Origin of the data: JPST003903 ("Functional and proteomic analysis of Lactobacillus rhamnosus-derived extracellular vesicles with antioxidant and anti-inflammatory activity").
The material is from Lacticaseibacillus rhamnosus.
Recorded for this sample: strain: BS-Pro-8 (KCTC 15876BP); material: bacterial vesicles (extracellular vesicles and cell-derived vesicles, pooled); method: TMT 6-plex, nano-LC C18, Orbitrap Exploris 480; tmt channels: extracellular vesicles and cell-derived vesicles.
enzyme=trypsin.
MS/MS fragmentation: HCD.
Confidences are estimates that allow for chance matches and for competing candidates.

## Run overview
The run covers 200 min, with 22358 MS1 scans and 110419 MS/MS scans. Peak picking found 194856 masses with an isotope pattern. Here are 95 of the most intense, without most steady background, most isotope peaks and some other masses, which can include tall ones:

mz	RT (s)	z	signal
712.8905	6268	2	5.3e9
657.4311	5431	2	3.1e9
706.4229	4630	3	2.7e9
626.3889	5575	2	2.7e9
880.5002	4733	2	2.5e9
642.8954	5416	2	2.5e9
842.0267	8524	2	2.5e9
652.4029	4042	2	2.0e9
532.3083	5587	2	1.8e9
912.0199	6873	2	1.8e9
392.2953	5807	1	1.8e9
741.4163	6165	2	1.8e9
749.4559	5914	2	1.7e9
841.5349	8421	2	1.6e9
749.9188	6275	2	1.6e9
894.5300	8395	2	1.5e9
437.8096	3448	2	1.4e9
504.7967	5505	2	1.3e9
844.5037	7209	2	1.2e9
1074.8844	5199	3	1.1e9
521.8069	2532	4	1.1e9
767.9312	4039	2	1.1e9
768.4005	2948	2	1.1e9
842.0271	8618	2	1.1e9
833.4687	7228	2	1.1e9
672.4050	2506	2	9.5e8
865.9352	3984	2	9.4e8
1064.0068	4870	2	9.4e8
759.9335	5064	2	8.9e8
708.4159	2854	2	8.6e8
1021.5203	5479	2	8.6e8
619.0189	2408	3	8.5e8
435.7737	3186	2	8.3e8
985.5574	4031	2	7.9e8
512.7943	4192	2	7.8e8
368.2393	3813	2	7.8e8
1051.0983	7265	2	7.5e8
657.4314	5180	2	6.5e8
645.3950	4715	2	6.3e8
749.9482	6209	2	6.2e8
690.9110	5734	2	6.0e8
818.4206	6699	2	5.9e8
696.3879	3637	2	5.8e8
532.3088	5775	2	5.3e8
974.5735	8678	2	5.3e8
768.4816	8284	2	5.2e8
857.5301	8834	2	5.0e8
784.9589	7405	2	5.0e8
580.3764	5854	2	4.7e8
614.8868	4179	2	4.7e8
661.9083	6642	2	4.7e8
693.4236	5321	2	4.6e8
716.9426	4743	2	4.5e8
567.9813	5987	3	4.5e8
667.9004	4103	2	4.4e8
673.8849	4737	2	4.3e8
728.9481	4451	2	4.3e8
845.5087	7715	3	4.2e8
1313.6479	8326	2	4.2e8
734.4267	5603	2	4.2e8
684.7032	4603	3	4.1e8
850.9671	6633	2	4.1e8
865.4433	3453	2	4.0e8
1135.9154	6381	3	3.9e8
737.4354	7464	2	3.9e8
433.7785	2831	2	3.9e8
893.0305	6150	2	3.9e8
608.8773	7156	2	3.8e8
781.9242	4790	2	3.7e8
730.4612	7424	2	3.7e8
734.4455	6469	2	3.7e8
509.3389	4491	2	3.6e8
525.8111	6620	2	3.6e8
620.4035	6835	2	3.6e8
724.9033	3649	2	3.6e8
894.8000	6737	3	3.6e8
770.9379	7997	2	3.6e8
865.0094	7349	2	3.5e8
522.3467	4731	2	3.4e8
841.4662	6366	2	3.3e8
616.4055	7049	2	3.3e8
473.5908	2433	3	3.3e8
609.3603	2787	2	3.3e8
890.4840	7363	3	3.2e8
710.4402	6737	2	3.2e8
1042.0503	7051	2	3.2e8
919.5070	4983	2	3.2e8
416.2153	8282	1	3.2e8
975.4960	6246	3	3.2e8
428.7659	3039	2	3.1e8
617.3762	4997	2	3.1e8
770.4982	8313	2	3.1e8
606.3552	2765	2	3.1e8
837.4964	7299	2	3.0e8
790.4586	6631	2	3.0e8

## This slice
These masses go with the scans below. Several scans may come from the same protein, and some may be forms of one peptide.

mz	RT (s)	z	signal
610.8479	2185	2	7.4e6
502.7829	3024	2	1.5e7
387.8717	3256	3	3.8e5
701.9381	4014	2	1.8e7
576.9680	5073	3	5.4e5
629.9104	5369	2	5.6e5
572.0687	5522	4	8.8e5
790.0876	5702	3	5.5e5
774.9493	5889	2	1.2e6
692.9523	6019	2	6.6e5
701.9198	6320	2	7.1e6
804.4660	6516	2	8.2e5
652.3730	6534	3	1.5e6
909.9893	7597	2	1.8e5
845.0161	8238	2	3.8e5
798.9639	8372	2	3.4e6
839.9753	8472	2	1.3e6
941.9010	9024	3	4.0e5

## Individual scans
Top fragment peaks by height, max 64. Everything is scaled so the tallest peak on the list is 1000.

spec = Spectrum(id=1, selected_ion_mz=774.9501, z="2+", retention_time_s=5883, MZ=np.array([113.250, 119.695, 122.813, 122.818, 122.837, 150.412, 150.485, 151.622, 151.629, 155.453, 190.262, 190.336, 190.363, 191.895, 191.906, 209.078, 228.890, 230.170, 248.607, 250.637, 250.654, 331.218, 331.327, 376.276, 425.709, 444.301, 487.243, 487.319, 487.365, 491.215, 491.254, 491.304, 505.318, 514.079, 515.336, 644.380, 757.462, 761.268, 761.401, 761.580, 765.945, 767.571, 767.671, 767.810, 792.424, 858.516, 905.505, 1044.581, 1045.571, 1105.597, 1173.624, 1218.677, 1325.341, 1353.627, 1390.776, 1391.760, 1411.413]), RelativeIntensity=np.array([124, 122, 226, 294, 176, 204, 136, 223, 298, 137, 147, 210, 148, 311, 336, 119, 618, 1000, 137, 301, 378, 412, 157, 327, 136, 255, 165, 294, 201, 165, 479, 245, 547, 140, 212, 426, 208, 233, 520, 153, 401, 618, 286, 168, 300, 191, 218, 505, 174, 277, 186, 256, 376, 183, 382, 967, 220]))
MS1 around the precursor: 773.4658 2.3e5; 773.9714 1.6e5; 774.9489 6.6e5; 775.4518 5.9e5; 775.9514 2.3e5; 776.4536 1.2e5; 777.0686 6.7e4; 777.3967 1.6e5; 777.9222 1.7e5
Ranked matches:
1. (tmt)-TLAELTADEK(tmt) (prob. 99%)
Source protein: Multifunctional fusion protein (racE, A0A7Y7QE03)
Fragment annotation:
376.276: y1 +K(tmt)
505.318: y2 +E
792.424: y5 +TAD
905.505: y6 +L
1105.597: y8 +AE
1218.677: y9 +L
331.218: b1 +(tmt)-T
444.301: b2 +L
515.336: b3 +A
644.380: b4 +E
757.462: b5 +L
858.516: b6 +T
1044.581: b8 +AD
1173.624: b9 +E
765.945: prec-H2O++
230.170: cleaved tag

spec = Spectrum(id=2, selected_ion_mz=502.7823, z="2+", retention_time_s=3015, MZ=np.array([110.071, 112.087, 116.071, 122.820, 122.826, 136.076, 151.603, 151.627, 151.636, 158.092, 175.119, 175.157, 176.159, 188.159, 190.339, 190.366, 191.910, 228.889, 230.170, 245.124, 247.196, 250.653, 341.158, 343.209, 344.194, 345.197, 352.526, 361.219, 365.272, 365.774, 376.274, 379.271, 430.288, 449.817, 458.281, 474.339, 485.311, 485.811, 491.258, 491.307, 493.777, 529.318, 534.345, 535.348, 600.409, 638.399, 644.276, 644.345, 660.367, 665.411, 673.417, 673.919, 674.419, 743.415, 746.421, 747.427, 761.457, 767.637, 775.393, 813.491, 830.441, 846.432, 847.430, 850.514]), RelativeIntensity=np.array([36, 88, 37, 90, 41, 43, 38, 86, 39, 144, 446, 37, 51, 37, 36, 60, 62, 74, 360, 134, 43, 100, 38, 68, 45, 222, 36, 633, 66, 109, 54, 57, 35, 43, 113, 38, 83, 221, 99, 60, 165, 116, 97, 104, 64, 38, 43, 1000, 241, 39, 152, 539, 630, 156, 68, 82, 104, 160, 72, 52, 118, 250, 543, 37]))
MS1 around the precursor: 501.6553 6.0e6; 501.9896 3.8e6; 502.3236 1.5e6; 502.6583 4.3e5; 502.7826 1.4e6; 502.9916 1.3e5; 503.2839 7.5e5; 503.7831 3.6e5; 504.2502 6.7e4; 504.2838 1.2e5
Ranked matches:
1. (tmt)-DLADVSR (prob. 80%)
Source protein: PTS galactitol transporter subunit IIA (CYJ91_10670, A0AAP8LVH6), if the peptide is right
Fragment annotation:
175.119: y1 +R
361.219: y3 +VS
660.367: y6 +LAD
345.197: b1 +(tmt)-D
458.281: b2 +L
529.318: b3 +A
644.345: b4 +D
743.415: b5 +V
830.441: b6 +S
158.092: y1-NH3
245.124: y2-NH3
343.209: y3-H2O
344.194: y3-NH3
430.288: a2
493.777: prec-H2O++
112.087: imm(R-NH3)
230.170: cleaved tag

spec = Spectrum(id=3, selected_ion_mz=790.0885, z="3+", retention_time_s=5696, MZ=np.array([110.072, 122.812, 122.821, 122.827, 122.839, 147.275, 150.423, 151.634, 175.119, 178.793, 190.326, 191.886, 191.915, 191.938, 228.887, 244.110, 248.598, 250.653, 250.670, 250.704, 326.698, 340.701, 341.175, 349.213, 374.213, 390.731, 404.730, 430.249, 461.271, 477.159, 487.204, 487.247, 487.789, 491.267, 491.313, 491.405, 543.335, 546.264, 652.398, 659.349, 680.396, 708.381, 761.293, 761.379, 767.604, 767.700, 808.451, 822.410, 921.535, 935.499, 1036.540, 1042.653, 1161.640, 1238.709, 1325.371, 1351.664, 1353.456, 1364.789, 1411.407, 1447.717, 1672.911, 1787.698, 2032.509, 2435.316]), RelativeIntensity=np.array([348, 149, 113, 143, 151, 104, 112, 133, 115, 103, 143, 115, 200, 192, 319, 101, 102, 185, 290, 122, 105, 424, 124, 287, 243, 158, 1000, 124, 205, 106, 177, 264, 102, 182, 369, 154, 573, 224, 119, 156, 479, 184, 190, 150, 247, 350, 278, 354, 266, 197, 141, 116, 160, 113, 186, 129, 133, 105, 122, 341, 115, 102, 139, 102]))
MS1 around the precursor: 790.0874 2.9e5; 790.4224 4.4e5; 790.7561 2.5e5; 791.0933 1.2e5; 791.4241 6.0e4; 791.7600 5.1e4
Ranked matches:
1. (tmt)-EALHQLPAENTIYLGDQAR (prob. 99%)
Source protein: Multifunctional fusion protein (racE, A0A7Y7QE03)
Fragment annotation:
175.119: y1 +R
374.213: y3 +QA
546.264: y5 +GD
659.349: y6 +L
822.410: y7 +Y
935.499: y8 +I
1036.540: y9 +T
1447.717: y13
430.249: b2 +(tmt)-EA
543.335: b3 +L
680.396: b4 +H
340.701: b4++
808.451: b5 +Q
404.730: b5++
921.535: b6 +L
461.271: b6++
708.381: b11-H2O++
652.398: a4
110.072: imm(H)

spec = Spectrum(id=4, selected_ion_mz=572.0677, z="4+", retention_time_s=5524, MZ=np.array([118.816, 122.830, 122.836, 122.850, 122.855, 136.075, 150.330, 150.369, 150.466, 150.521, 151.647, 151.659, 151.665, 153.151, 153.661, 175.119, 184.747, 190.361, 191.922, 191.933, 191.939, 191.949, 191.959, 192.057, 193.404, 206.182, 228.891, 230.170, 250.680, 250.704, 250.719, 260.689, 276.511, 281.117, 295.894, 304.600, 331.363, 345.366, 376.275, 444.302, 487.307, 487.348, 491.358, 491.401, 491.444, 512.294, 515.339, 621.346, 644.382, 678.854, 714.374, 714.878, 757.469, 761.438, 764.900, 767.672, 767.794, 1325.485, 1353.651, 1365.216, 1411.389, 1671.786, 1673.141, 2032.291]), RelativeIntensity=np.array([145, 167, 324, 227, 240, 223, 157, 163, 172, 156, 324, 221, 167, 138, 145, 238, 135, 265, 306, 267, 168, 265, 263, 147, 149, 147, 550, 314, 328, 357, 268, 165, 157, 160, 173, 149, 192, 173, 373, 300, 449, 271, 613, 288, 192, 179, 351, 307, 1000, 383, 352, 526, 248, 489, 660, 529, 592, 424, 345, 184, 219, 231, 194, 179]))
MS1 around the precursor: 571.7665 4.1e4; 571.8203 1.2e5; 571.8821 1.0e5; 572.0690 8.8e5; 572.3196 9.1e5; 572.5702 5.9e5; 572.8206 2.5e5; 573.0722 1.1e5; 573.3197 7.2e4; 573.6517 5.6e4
Compared with scan 1, the neutral mass is about 736.36 Da heavier. Shared peaks include that scan's b2, b3, b4 and b5.
Ranked matches:
1. (tmt)-TLAELTADEK(tmt)NEISHR (prob. 99%)
Source protein: Multifunctional fusion protein (racE, A0A7Y7QE03)
Fragment annotation:
175.119: y1 +R
512.294: y4 +ISH
621.346: y8++
678.854: y9++ +D
714.374: y10++ +A
764.900: y11++ +T
444.302: b2 +(tmt)-TL
515.339: b3 +A
644.382: b4 +E
757.469: b5 +L
487.348: a3
230.170: cleaved tag
714.878: y10++ isotope

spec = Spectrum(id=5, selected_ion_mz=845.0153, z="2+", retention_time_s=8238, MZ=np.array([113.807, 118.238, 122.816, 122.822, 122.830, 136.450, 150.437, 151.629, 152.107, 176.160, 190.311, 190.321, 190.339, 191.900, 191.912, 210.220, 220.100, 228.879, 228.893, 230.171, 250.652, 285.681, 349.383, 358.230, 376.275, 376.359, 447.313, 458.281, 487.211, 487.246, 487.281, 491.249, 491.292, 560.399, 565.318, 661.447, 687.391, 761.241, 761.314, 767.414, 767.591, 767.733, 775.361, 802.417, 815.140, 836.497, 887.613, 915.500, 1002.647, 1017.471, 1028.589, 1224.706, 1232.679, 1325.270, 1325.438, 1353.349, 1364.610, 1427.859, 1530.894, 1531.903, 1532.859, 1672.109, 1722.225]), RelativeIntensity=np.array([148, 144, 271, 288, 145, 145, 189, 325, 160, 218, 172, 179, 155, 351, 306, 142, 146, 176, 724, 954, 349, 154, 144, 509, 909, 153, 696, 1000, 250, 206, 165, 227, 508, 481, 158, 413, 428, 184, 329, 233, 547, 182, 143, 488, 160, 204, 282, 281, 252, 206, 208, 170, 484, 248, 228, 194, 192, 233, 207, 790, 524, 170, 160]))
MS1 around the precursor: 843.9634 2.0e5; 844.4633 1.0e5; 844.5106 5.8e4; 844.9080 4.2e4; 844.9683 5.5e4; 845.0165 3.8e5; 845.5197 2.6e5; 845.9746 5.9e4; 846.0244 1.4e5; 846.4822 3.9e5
Ranked matches:
1. (tmt)-QLTDDLLTIAK(tmt) (prob. 99%)
Source protein: histidine kinase (HWN39_02970, A0A7Y7QE55)
Fragment annotation:
376.275: y1 +K(tmt)
447.313: y2 +A
560.399: y3 +I
661.447: y4 +T
887.613: y6 +LL
1002.647: y7 +D
358.230: b1 +(tmt)-Q
687.391: b4 +LTD
802.417: b5 +D
915.500: b6 +L
1028.589: b7 +L
1224.706: b9-H2O
836.497: prec-NH3++
230.171: cleaved tag

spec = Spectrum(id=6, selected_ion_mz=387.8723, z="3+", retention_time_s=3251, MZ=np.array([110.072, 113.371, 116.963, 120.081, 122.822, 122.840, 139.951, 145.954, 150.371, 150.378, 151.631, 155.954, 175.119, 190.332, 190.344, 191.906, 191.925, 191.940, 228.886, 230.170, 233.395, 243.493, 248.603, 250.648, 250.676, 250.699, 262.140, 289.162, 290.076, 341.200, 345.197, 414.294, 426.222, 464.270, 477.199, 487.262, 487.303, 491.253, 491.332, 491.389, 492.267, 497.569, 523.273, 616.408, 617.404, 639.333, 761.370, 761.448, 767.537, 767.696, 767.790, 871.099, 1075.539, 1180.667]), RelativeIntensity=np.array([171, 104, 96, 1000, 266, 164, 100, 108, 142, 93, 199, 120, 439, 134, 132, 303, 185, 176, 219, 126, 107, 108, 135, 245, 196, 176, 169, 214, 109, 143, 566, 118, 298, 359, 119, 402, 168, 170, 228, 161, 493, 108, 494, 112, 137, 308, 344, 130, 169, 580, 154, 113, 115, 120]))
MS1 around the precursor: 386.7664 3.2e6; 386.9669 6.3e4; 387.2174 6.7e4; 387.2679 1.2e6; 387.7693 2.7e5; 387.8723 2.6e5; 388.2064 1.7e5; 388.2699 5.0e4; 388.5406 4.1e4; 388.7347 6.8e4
Ranked matches:
1. (tmt)-DFFPHNR (prob. 99%)
Source protein: Teichoic acid D-alanyltransferase (dltB, P35855)
Fragment annotation:
175.119: y1 +R
289.162: y2 +N
426.222: y3 +H
523.273: y4 +P
262.140: y4++
345.197: b1 +(tmt)-D
492.267: b2 +F
639.333: b3 +F
464.270: a2
110.072: imm(H)
120.081: imm(F)
230.170: cleaved tag

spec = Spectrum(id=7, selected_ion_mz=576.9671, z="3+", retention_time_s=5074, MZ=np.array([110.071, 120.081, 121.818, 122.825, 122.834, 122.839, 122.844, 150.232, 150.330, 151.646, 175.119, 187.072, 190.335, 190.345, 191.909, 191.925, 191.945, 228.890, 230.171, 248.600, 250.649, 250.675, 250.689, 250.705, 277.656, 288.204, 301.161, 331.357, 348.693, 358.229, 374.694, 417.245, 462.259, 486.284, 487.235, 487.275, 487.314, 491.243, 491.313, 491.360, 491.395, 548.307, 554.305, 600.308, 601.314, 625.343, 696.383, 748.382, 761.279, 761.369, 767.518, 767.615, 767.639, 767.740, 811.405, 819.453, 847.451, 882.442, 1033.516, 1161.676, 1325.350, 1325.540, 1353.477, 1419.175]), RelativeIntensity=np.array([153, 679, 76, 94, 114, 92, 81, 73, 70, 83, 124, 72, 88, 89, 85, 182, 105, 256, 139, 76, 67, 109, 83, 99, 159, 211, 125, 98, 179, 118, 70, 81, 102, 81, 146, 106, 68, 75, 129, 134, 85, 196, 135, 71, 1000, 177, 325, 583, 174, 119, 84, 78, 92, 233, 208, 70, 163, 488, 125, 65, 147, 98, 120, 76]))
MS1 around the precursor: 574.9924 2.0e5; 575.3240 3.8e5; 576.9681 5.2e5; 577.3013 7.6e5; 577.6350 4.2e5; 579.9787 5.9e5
Ranked matches:
1. (tmt)-QQDFVADAAHELR (prob. 99%)
Source protein: histidine kinase (HWN39_02970, A0A7Y7QE55)
Fragment annotation:
175.119: y1 +R
288.204: y2 +L
417.245: y3 +E
554.305: y4 +H
277.656: y4++
625.343: y5 +A
696.383: y6 +A
348.693: y6++
811.405: y7 +D
882.442: y8 +A
358.229: b1 +(tmt)-Q
486.284: b2 +Q
601.314: b3 +D
748.382: b4 +F
847.451: b5 +V
1033.516: b7 +AD
819.453: a5
187.072: internal AD
110.071: imm(H)
120.081: imm(F)
230.171: cleaved tag

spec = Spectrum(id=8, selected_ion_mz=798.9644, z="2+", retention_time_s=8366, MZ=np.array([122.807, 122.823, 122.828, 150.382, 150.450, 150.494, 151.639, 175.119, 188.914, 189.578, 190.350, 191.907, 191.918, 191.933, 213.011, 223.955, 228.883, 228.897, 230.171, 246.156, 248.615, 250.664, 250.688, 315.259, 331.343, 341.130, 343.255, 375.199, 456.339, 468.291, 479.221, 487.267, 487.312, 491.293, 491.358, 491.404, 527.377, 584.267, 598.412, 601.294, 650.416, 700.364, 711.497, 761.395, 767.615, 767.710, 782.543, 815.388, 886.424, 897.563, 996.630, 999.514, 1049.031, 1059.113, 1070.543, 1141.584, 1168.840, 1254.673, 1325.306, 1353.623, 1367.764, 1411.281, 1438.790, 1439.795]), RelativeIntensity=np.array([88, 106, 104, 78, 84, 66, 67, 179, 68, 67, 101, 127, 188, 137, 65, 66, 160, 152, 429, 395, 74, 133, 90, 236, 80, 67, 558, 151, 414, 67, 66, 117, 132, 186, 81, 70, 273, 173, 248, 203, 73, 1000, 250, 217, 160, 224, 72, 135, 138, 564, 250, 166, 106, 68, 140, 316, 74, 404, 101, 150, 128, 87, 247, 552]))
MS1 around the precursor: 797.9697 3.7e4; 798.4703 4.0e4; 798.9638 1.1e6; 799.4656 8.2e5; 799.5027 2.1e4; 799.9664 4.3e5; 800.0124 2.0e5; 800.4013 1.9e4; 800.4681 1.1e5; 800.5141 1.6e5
Ranked matches:
1. (tmt)-LLAALADVPEEAR (prob. 99%)
Source protein: Multifunctional fusion protein (racE, A0A7Y7QE03)
Fragment annotation:
175.119: y1 +R
246.156: y2 +A
375.199: y3 +E
601.294: y5 +PE
700.364: y6 +V
815.388: y7 +D
886.424: y8 +A
999.514: y9 +L
1070.543: y10 +A
1141.584: y11 +A
1254.673: y12 +L
343.255: b1 +(tmt)-L
456.339: b2 +L
527.377: b3 +A
598.412: b4 +A
711.497: b5 +L
897.563: b7 +AD
996.630: b8 +V
584.267: y5-NH3
315.259: a1
230.171: cleaved tag

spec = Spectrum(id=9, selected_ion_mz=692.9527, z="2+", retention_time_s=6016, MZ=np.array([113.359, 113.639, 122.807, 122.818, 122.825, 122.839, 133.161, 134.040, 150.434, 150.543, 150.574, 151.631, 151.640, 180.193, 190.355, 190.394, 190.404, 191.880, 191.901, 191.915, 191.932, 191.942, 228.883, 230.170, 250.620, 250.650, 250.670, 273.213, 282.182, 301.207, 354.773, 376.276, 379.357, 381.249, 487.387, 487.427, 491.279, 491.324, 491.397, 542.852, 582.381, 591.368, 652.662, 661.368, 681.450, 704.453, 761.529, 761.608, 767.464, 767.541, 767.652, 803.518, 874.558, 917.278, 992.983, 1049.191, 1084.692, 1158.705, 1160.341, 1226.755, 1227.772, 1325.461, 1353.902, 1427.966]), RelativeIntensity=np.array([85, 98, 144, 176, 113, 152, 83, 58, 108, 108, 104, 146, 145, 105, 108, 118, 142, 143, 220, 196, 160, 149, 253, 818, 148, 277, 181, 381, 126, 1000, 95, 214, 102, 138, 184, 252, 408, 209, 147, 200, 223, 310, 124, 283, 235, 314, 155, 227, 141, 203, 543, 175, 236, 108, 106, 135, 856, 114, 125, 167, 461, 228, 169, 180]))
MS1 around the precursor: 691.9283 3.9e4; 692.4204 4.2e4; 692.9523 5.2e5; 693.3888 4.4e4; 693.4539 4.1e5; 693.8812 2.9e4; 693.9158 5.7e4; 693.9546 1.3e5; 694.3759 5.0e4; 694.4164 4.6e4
Ranked matches:
1. (tmt)-APLAVIQSK(tmt) (prob. 85%)
Source protein: histidine kinase (HWN39_02970, A0A7Y7QE55)
Fragment annotation:
376.276: y1 +K(tmt)
591.368: y3 +QS
704.453: y4 +I
803.518: y5 +V
874.558: y6 +A
1084.692: y8 +PL
542.852: y8++
301.207: b1 +(tmt)-A
582.381: b4 +PLA
681.450: b5 +V
273.213: a1
282.182: internal PLA
381.249: internal PLAV
230.170: cleaved tag

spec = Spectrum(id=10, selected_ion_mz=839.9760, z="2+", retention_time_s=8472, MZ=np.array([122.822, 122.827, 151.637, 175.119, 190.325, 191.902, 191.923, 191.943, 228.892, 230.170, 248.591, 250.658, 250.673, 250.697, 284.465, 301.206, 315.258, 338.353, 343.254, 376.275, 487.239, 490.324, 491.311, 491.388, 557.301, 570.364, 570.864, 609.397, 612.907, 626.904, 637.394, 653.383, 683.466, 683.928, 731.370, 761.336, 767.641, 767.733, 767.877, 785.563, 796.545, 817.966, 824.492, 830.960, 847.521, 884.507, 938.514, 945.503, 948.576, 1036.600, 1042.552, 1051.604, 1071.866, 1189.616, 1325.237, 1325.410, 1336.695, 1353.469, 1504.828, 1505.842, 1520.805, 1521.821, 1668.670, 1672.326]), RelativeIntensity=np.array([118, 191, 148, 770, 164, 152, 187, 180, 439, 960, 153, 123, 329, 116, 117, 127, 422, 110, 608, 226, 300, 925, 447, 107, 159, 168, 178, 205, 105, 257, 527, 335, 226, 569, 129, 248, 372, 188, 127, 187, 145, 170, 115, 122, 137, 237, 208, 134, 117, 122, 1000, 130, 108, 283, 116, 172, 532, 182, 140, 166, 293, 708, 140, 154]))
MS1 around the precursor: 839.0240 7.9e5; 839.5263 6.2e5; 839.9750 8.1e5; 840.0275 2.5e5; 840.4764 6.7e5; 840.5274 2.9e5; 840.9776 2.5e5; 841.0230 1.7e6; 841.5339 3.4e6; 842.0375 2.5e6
Ranked matches:
1. (tmt)-LFFPTISSGPIDR (prob. 99%)
Source protein: Teichoic acid D-alanyltransferase (dltB, P35855)
Fragment annotation:
175.119: y1 +R
557.301: y5
731.370: y7 +SS
945.503: y9 +TI
1042.552: y10 +P
1189.616: y11 +F
1336.695: y12 +F
343.254: b1 +(tmt)-L
490.324: b2 +F
637.394: b3 +F
948.576: b6 +PTI
1504.828: b12
315.258: a1
609.397: a3
830.960: prec-H2O++
230.170: cleaved tag
1505.842: b12 isotope

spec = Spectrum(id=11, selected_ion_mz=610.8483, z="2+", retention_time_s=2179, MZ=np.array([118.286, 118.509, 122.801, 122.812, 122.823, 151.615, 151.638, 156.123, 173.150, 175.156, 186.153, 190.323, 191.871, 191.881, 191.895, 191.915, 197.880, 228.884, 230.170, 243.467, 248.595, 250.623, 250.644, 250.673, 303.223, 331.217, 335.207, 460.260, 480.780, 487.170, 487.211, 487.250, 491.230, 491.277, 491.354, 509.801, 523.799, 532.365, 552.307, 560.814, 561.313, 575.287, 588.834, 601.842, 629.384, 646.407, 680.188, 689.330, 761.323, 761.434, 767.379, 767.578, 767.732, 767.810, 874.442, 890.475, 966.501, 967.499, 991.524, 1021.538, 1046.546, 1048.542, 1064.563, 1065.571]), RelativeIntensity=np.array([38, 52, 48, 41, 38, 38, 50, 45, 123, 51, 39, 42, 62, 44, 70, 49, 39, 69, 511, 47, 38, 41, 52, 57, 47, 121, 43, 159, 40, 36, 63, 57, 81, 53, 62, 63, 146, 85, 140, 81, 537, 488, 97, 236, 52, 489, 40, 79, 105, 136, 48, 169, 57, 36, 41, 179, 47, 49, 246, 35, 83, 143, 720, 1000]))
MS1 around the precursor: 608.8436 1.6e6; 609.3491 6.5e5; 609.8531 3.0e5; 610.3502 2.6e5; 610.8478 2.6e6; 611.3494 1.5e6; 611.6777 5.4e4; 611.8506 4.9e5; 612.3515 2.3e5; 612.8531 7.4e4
Ranked matches:
1. (tmt)-TQ(deam)DNGVK(tmt) (prob. 60%)
2. (tmt)-Q(deam)TDNGVK(tmt) (prob. 15%)
Fragment annotation under the best match:
532.365: y3 +GVK(tmt)
646.407: y4 +N
761.434: y5 +D
890.475: y6 +Q(deam)
331.217: b1 +(tmt)-T
460.260: b2 +Q(deam)
575.287: b3 +D
689.330: b4 +N
629.384: y4-NH3
303.223: a1
601.842: prec-H2O++
230.170: cleaved tag

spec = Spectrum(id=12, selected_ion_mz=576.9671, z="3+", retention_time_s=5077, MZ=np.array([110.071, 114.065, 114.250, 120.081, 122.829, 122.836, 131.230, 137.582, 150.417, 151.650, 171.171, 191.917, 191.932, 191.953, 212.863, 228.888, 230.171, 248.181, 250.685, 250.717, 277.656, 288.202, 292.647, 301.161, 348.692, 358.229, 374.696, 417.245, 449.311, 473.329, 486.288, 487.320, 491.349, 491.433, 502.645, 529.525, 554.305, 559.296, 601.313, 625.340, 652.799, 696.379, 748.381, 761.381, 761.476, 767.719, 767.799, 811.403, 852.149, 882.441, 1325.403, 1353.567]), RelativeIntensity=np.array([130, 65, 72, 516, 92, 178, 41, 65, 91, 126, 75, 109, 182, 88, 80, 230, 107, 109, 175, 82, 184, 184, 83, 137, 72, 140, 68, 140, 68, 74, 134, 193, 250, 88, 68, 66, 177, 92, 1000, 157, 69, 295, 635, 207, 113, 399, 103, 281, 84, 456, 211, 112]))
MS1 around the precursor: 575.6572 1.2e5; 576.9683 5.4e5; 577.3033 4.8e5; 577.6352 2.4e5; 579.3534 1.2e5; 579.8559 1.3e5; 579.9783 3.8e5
Same precursor as scan 7 and at about the same time. The peaks in common include that scan's y3, y4, y4++, y5, y6, y6++, y7 and y8.
Ranked matches:
1. (tmt)-QQDFVADAAHELR (prob. 99%)
Source protein: histidine kinase (HWN39_02970, A0A7Y7QE55)
Fragment annotation:
288.202: y2 +LR
417.245: y3 +E
554.305: y4 +H
277.656: y4++
625.340: y5 +A
696.379: y6 +A
348.692: y6++
811.403: y7 +D
882.441: y8 +A
358.229: b1 +(tmt)-Q
486.288: b2 +Q
601.313: b3 +D
748.381: b4 +F
110.071: imm(H)
120.081: imm(F)
230.171: cleaved tag

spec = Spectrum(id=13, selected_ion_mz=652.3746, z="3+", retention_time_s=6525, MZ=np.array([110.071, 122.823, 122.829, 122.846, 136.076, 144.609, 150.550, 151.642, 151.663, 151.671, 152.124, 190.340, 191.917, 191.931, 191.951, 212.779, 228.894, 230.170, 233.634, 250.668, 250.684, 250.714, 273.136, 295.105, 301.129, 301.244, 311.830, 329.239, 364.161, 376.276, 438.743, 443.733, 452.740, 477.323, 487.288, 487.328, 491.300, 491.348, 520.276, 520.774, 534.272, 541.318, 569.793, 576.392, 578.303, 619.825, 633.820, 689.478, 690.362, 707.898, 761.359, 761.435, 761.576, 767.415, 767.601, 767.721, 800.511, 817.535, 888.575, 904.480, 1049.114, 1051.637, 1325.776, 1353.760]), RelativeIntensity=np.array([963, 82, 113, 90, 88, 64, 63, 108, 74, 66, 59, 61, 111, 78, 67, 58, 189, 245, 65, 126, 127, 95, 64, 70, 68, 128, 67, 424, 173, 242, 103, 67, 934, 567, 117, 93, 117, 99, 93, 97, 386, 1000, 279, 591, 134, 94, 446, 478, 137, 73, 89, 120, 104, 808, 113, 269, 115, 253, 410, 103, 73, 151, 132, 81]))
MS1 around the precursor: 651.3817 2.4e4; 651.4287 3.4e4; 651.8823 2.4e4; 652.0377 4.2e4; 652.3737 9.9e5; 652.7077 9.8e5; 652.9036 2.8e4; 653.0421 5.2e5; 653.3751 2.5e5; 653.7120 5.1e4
Ranked matches:
1. (tmt)-VPDPEHYAQLVTK(tmt) (prob. 99%)
Source protein: Teichoic acid D-alanyltransferase (dltB, P35855)
Fragment annotation:
376.276: y1 +K(tmt)
477.323: y2 +T
576.392: y3 +V
689.478: y4 +L
817.535: y5 +Q
888.575: y6 +A
1051.637: y7 +Y
707.898: y10++ +PEH
329.239: b1 +(tmt)-V
541.318: b3 +PD
767.415: b5 +PE
904.480: b6 +H
452.740: b6++
534.272: b7++ +Y
569.793: b8++ +A
633.820: b9++ +Q
690.362: b10++ +L
800.511: y5-NH3
443.733: b6-H2O++
301.244: a1
273.136: internal HY-CO
301.129: internal HY
364.161: internal PEH
110.071: imm(H)
136.076: imm(Y)
230.170: cleaved tag

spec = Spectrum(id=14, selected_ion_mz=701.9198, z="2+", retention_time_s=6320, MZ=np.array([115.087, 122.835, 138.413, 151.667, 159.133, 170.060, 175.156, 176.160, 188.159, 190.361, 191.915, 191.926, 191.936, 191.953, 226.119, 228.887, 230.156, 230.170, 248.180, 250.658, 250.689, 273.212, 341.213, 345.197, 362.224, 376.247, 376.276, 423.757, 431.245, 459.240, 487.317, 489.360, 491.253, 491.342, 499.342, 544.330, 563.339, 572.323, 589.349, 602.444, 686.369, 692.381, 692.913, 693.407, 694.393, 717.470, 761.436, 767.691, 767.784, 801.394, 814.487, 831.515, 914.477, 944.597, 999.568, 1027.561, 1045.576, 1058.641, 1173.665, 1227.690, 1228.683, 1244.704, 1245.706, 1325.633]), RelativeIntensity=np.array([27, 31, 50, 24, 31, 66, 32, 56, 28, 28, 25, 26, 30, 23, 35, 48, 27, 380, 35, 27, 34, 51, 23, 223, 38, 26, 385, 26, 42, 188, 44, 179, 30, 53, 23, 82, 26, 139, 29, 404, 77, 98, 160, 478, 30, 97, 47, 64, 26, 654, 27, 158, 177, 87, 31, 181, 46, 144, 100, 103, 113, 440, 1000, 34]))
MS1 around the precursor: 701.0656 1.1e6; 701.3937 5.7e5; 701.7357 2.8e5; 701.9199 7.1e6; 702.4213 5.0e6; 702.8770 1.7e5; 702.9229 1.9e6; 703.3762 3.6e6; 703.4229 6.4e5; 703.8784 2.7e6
Ranked matches:
1. (tmt)-DNLNDILK(tmt) (prob. 99%)
Source protein: Asp23/Gls24 family envelope stress response protein (BWR10_07845, A0A0E3CS78)
Fragment annotation:
376.276: y1 +K(tmt)
489.360: y2 +L
602.444: y3 +I
717.470: y4 +D
831.515: y5 +N
944.597: y6 +L
1058.641: y7 +N
345.197: b1 +(tmt)-D
459.240: b2 +N
572.323: b3 +L
686.369: b4 +N
801.394: b5 +D
914.477: b6 +I
1027.561: b7 +L
814.487: y5-NH3
431.245: a2
544.330: a3
999.568: a7
692.913: prec-H2O++
693.407: prec-NH3++
230.170: cleaved tag

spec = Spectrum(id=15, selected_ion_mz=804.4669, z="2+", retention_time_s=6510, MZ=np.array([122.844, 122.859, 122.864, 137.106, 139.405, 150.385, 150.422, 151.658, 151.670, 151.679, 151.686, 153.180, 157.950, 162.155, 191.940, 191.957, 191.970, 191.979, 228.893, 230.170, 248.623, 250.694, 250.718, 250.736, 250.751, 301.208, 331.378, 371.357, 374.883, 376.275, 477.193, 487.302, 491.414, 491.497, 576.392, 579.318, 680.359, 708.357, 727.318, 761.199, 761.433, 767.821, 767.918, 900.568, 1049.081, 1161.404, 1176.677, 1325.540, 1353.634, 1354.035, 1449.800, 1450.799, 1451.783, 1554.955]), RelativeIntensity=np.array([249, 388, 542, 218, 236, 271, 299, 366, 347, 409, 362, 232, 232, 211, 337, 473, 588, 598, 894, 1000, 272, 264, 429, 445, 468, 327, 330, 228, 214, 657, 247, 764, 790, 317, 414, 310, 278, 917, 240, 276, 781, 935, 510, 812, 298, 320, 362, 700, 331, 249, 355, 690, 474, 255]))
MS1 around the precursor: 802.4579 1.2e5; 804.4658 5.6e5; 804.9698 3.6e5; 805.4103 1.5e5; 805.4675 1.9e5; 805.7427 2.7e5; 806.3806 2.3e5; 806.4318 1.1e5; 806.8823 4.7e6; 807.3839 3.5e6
Ranked matches:
1. (tmt)-AMFEPAGVTVK(tmt) (prob. 85%)
Source protein: Multifunctional fusion protein (racE, A0A7Y7QE03)
Fragment annotation:
376.275: y1 +K(tmt)
576.392: y3 +TV
900.568: y7
1176.677: y9 +FE
301.208: b1 +(tmt)-A
579.318: b3 +MF
708.357: b4 +E
680.359: a4
230.170: cleaved tag

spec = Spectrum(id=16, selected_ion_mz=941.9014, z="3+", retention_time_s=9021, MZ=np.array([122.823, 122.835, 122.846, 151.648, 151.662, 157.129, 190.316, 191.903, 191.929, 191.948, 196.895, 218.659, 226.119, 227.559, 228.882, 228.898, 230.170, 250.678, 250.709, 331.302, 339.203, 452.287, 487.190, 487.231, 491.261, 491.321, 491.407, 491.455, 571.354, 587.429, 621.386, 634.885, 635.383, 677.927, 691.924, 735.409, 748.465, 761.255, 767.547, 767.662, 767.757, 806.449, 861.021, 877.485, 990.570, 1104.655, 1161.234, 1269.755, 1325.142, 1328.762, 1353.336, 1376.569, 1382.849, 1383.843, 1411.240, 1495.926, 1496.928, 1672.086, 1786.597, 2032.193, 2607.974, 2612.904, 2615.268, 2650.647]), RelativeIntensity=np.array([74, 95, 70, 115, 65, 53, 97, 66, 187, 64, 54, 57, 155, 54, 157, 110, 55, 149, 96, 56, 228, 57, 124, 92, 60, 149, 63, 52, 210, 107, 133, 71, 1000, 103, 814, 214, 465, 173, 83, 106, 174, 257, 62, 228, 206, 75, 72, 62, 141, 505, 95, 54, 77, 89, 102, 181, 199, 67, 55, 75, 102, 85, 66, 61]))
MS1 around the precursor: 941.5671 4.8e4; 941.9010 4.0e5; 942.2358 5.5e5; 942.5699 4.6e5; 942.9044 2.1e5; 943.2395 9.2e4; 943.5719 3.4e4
Ranked matches:
1. (tmt)-K(tmt)PTQVEQLLPQLLAATEK(tmt)E (prob. 99%)
Source protein: PTS galactitol transporter subunit IIA (CYJ91_10670, A0AAP8LVH6)
Fragment annotation:
735.409: y4
806.449: y5 +A
877.485: y6 +A
990.570: y7 +L
1328.762: y10 +PQL
587.429: b1 +(tmt)-K(tmt)
571.354: b6++
1269.755: b7 +Q
635.383: b7++
1382.849: b8 +L
691.924: b8++
1495.926: b9 +L
748.465: b9++
861.021: b11++ +PQ
226.119: internal PQ
339.203: internal LPQ
452.287: internal QLLP
230.170: cleaved tag
1383.843: b8 isotope
1496.928: b9 isotope

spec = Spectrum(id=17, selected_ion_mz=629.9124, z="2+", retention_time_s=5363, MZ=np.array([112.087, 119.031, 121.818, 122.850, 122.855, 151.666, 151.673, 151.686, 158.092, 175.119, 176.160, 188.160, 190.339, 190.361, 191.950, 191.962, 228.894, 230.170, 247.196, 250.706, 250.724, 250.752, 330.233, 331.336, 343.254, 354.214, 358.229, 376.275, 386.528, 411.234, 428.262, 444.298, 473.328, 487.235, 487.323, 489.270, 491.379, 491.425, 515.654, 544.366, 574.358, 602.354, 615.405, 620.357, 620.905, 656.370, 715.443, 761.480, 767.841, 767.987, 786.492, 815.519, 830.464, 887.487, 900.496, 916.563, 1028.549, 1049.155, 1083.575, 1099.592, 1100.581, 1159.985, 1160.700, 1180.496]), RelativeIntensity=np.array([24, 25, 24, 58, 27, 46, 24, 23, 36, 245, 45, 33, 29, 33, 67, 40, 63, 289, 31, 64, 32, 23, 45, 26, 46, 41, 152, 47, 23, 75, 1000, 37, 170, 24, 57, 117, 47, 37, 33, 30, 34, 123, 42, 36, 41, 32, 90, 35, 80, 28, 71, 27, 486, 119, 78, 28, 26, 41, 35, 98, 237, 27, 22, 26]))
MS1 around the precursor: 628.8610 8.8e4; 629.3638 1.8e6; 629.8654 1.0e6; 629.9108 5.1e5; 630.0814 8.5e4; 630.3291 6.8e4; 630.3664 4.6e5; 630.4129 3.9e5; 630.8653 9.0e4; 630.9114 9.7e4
Ranked matches:
1. (tmt)-LTSLAAPK(tmt) (prob. 90%)
Source protein: Multifunctional fusion protein (racE, A0A7Y7QE03)
Fragment annotation:
376.275: y1 +K(tmt)
473.328: y2 +P
544.366: y3 +A
615.405: y4 +A
815.519: y6 +SL
916.563: y7 +T
343.254: b1 +(tmt)-L
444.298: b2 +T
786.492: b6
620.905: prec-H2O++
230.170: cleaved tag

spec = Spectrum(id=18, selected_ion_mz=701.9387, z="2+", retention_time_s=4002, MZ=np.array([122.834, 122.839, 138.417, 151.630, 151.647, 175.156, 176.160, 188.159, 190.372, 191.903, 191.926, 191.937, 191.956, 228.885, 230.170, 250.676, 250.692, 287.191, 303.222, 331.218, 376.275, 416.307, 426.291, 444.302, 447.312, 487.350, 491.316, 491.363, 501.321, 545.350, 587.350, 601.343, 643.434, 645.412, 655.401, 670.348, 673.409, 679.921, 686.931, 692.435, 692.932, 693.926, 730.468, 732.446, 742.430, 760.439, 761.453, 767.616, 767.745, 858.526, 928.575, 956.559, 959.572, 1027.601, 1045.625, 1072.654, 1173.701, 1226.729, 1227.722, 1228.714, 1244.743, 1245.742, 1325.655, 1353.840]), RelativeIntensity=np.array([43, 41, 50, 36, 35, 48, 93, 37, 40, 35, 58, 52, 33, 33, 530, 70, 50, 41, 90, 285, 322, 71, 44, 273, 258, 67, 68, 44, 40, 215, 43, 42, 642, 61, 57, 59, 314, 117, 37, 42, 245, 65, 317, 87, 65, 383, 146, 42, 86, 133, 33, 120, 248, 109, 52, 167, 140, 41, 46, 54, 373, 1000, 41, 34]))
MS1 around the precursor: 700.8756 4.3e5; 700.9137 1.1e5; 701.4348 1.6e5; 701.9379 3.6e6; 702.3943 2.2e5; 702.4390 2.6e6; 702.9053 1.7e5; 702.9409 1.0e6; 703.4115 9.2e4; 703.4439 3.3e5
Ranked matches:
1. (tmt)-TLTQSPVAK(tmt) (prob. 99%)
Source protein: PTS galactitol transporter subunit IIA (CYJ91_10670, A0AAP8LVH6)
Fragment annotation:
376.275: y1 +K(tmt)
447.312: y2 +A
643.434: y4 +PV
730.468: y5 +S
858.526: y6 +Q
959.572: y7 +T
1072.654: y8 +L
331.218: b1 +(tmt)-T
444.302: b2 +L
545.350: b3 +T
673.409: b4 +Q
760.439: b5 +S
956.559: b7 +PV
1027.601: b8 +A
426.291: b2-H2O
655.401: b4-H2O
742.430: b5-H2O
303.222: a1
416.307: a2
645.412: a4
732.446: a5
692.932: prec-H2O++
230.170: cleaved tag

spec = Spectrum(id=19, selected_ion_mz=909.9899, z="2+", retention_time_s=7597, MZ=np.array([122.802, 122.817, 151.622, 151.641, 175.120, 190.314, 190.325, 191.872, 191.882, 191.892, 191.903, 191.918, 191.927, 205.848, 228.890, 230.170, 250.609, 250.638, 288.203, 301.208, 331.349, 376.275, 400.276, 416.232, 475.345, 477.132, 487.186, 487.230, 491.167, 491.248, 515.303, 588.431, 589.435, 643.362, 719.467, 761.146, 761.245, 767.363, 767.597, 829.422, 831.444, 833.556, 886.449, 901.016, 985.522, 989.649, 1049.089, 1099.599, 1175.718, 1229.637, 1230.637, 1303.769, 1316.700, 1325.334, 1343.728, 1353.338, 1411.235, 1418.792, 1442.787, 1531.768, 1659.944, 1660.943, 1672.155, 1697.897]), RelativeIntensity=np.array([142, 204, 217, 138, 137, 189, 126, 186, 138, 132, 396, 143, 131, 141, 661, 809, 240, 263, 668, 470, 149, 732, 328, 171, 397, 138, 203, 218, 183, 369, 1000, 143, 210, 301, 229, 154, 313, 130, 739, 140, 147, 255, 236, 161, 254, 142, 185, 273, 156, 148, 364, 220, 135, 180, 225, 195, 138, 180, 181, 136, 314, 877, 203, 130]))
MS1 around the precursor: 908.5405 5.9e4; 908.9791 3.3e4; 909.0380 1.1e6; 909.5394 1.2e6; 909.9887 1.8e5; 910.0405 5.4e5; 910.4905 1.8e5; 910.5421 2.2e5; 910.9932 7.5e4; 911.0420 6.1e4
Ranked matches:
1. (tmt)-ADSNTIEIELTDLR (prob. 65%)
Source protein: histidine kinase (HWN39_02970, A0A7Y7QE55), if the peptide is right
Fragment annotation:
175.120: y1 +R
288.203: y2 +L
1316.700: y11
301.208: b1 +(tmt)-A
416.232: b2 +D
831.444: b6
1531.768: b12
230.170: cleaved tag
Likely co-fragmented peptide: (tmt)-AVDQGEGVLMIVK(tmt) (2+, m/z 909.04): y1 376.275, b2 400.276, y2 475.345, b3 515.303, y3 588.431, b4 643.362, y4 719.467, b6 829.422, b7 886.449, b8 985.522, b10 1229.637

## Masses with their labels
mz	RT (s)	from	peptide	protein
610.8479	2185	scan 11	(tmt)-TQ(deam)DNGVK(tmt) (uncertain)	-
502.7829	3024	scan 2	(tmt)-DLADVSR (uncertain)	PTS galactitol transporter subunit IIA (A0AAP8LVH6), if the peptide is right
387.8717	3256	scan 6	(tmt)-DFFPHNR	dltB
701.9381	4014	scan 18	(tmt)-TLTQSPVAK(tmt)	PTS galactitol transporter subunit IIA (A0AAP8LVH6)
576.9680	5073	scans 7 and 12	(tmt)-QQDFVADAAHELR	histidine kinase (A0A7Y7QE55)
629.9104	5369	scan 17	(tmt)-LTSLAAPK(tmt)	racE
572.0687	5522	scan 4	(tmt)-TLAELTADEK(tmt)NEISHR	racE
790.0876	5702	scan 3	(tmt)-EALHQLPAENTIYLGDQAR	racE
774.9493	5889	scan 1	(tmt)-TLAELTADEK(tmt)	racE
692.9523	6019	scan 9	(tmt)-APLAVIQSK(tmt)	histidine kinase (A0A7Y7QE55)
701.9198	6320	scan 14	(tmt)-DNLNDILK(tmt)	Asp23/Gls24 family envelope stress response protein (A0A0E3CS78)
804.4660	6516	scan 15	(tmt)-AMFEPAGVTVK(tmt)	racE
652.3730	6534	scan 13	(tmt)-VPDPEHYAQLVTK(tmt)	dltB
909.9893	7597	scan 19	(tmt)-ADSNTIEIELTDLR (uncertain)	histidine kinase (A0A7Y7QE55), if the peptide is right
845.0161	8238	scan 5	(tmt)-QLTDDLLTIAK(tmt)	histidine kinase (A0A7Y7QE55)
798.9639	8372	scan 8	(tmt)-LLAALADVPEEAR	racE
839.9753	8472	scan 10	(tmt)-LFFPTISSGPIDR	dltB
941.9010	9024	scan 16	(tmt)-K(tmt)PTQVEQLLPQLLAATEK(tmt)E	PTS galactitol transporter subunit IIA (A0AAP8LVH6)

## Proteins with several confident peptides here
- Scans 1, 3, 4, 8, 15 and 17: 6 peptides of Multifunctional fusion protein (racE, A0A7Y7QE03). These scans cover residues 21-39, 139-146, 300-310, 384-396 and 450-465 of its 484 residues.
- Scans 5, 7, 9 and 12: 3 peptides of histidine kinase (HWN39_02970, A0A7Y7QE55). These scans cover residues 204-225 and 256-266 of its 430 residues. Scan 19 may belong here too.
- Scans 6, 10 and 13: 3 peptides of Teichoic acid D-alanyltransferase (dltB, P35855). These scans cover residues 154-166, 177-189 and 367-373 of its 405 residues.
- Scans 16 and 18: 2 peptides of PTS galactitol transporter subunit IIA (CYJ91_10670, A0AAP8LVH6). These scans cover residues 128-136 and 145-163 of its 163 residues. Scan 2 may belong here too.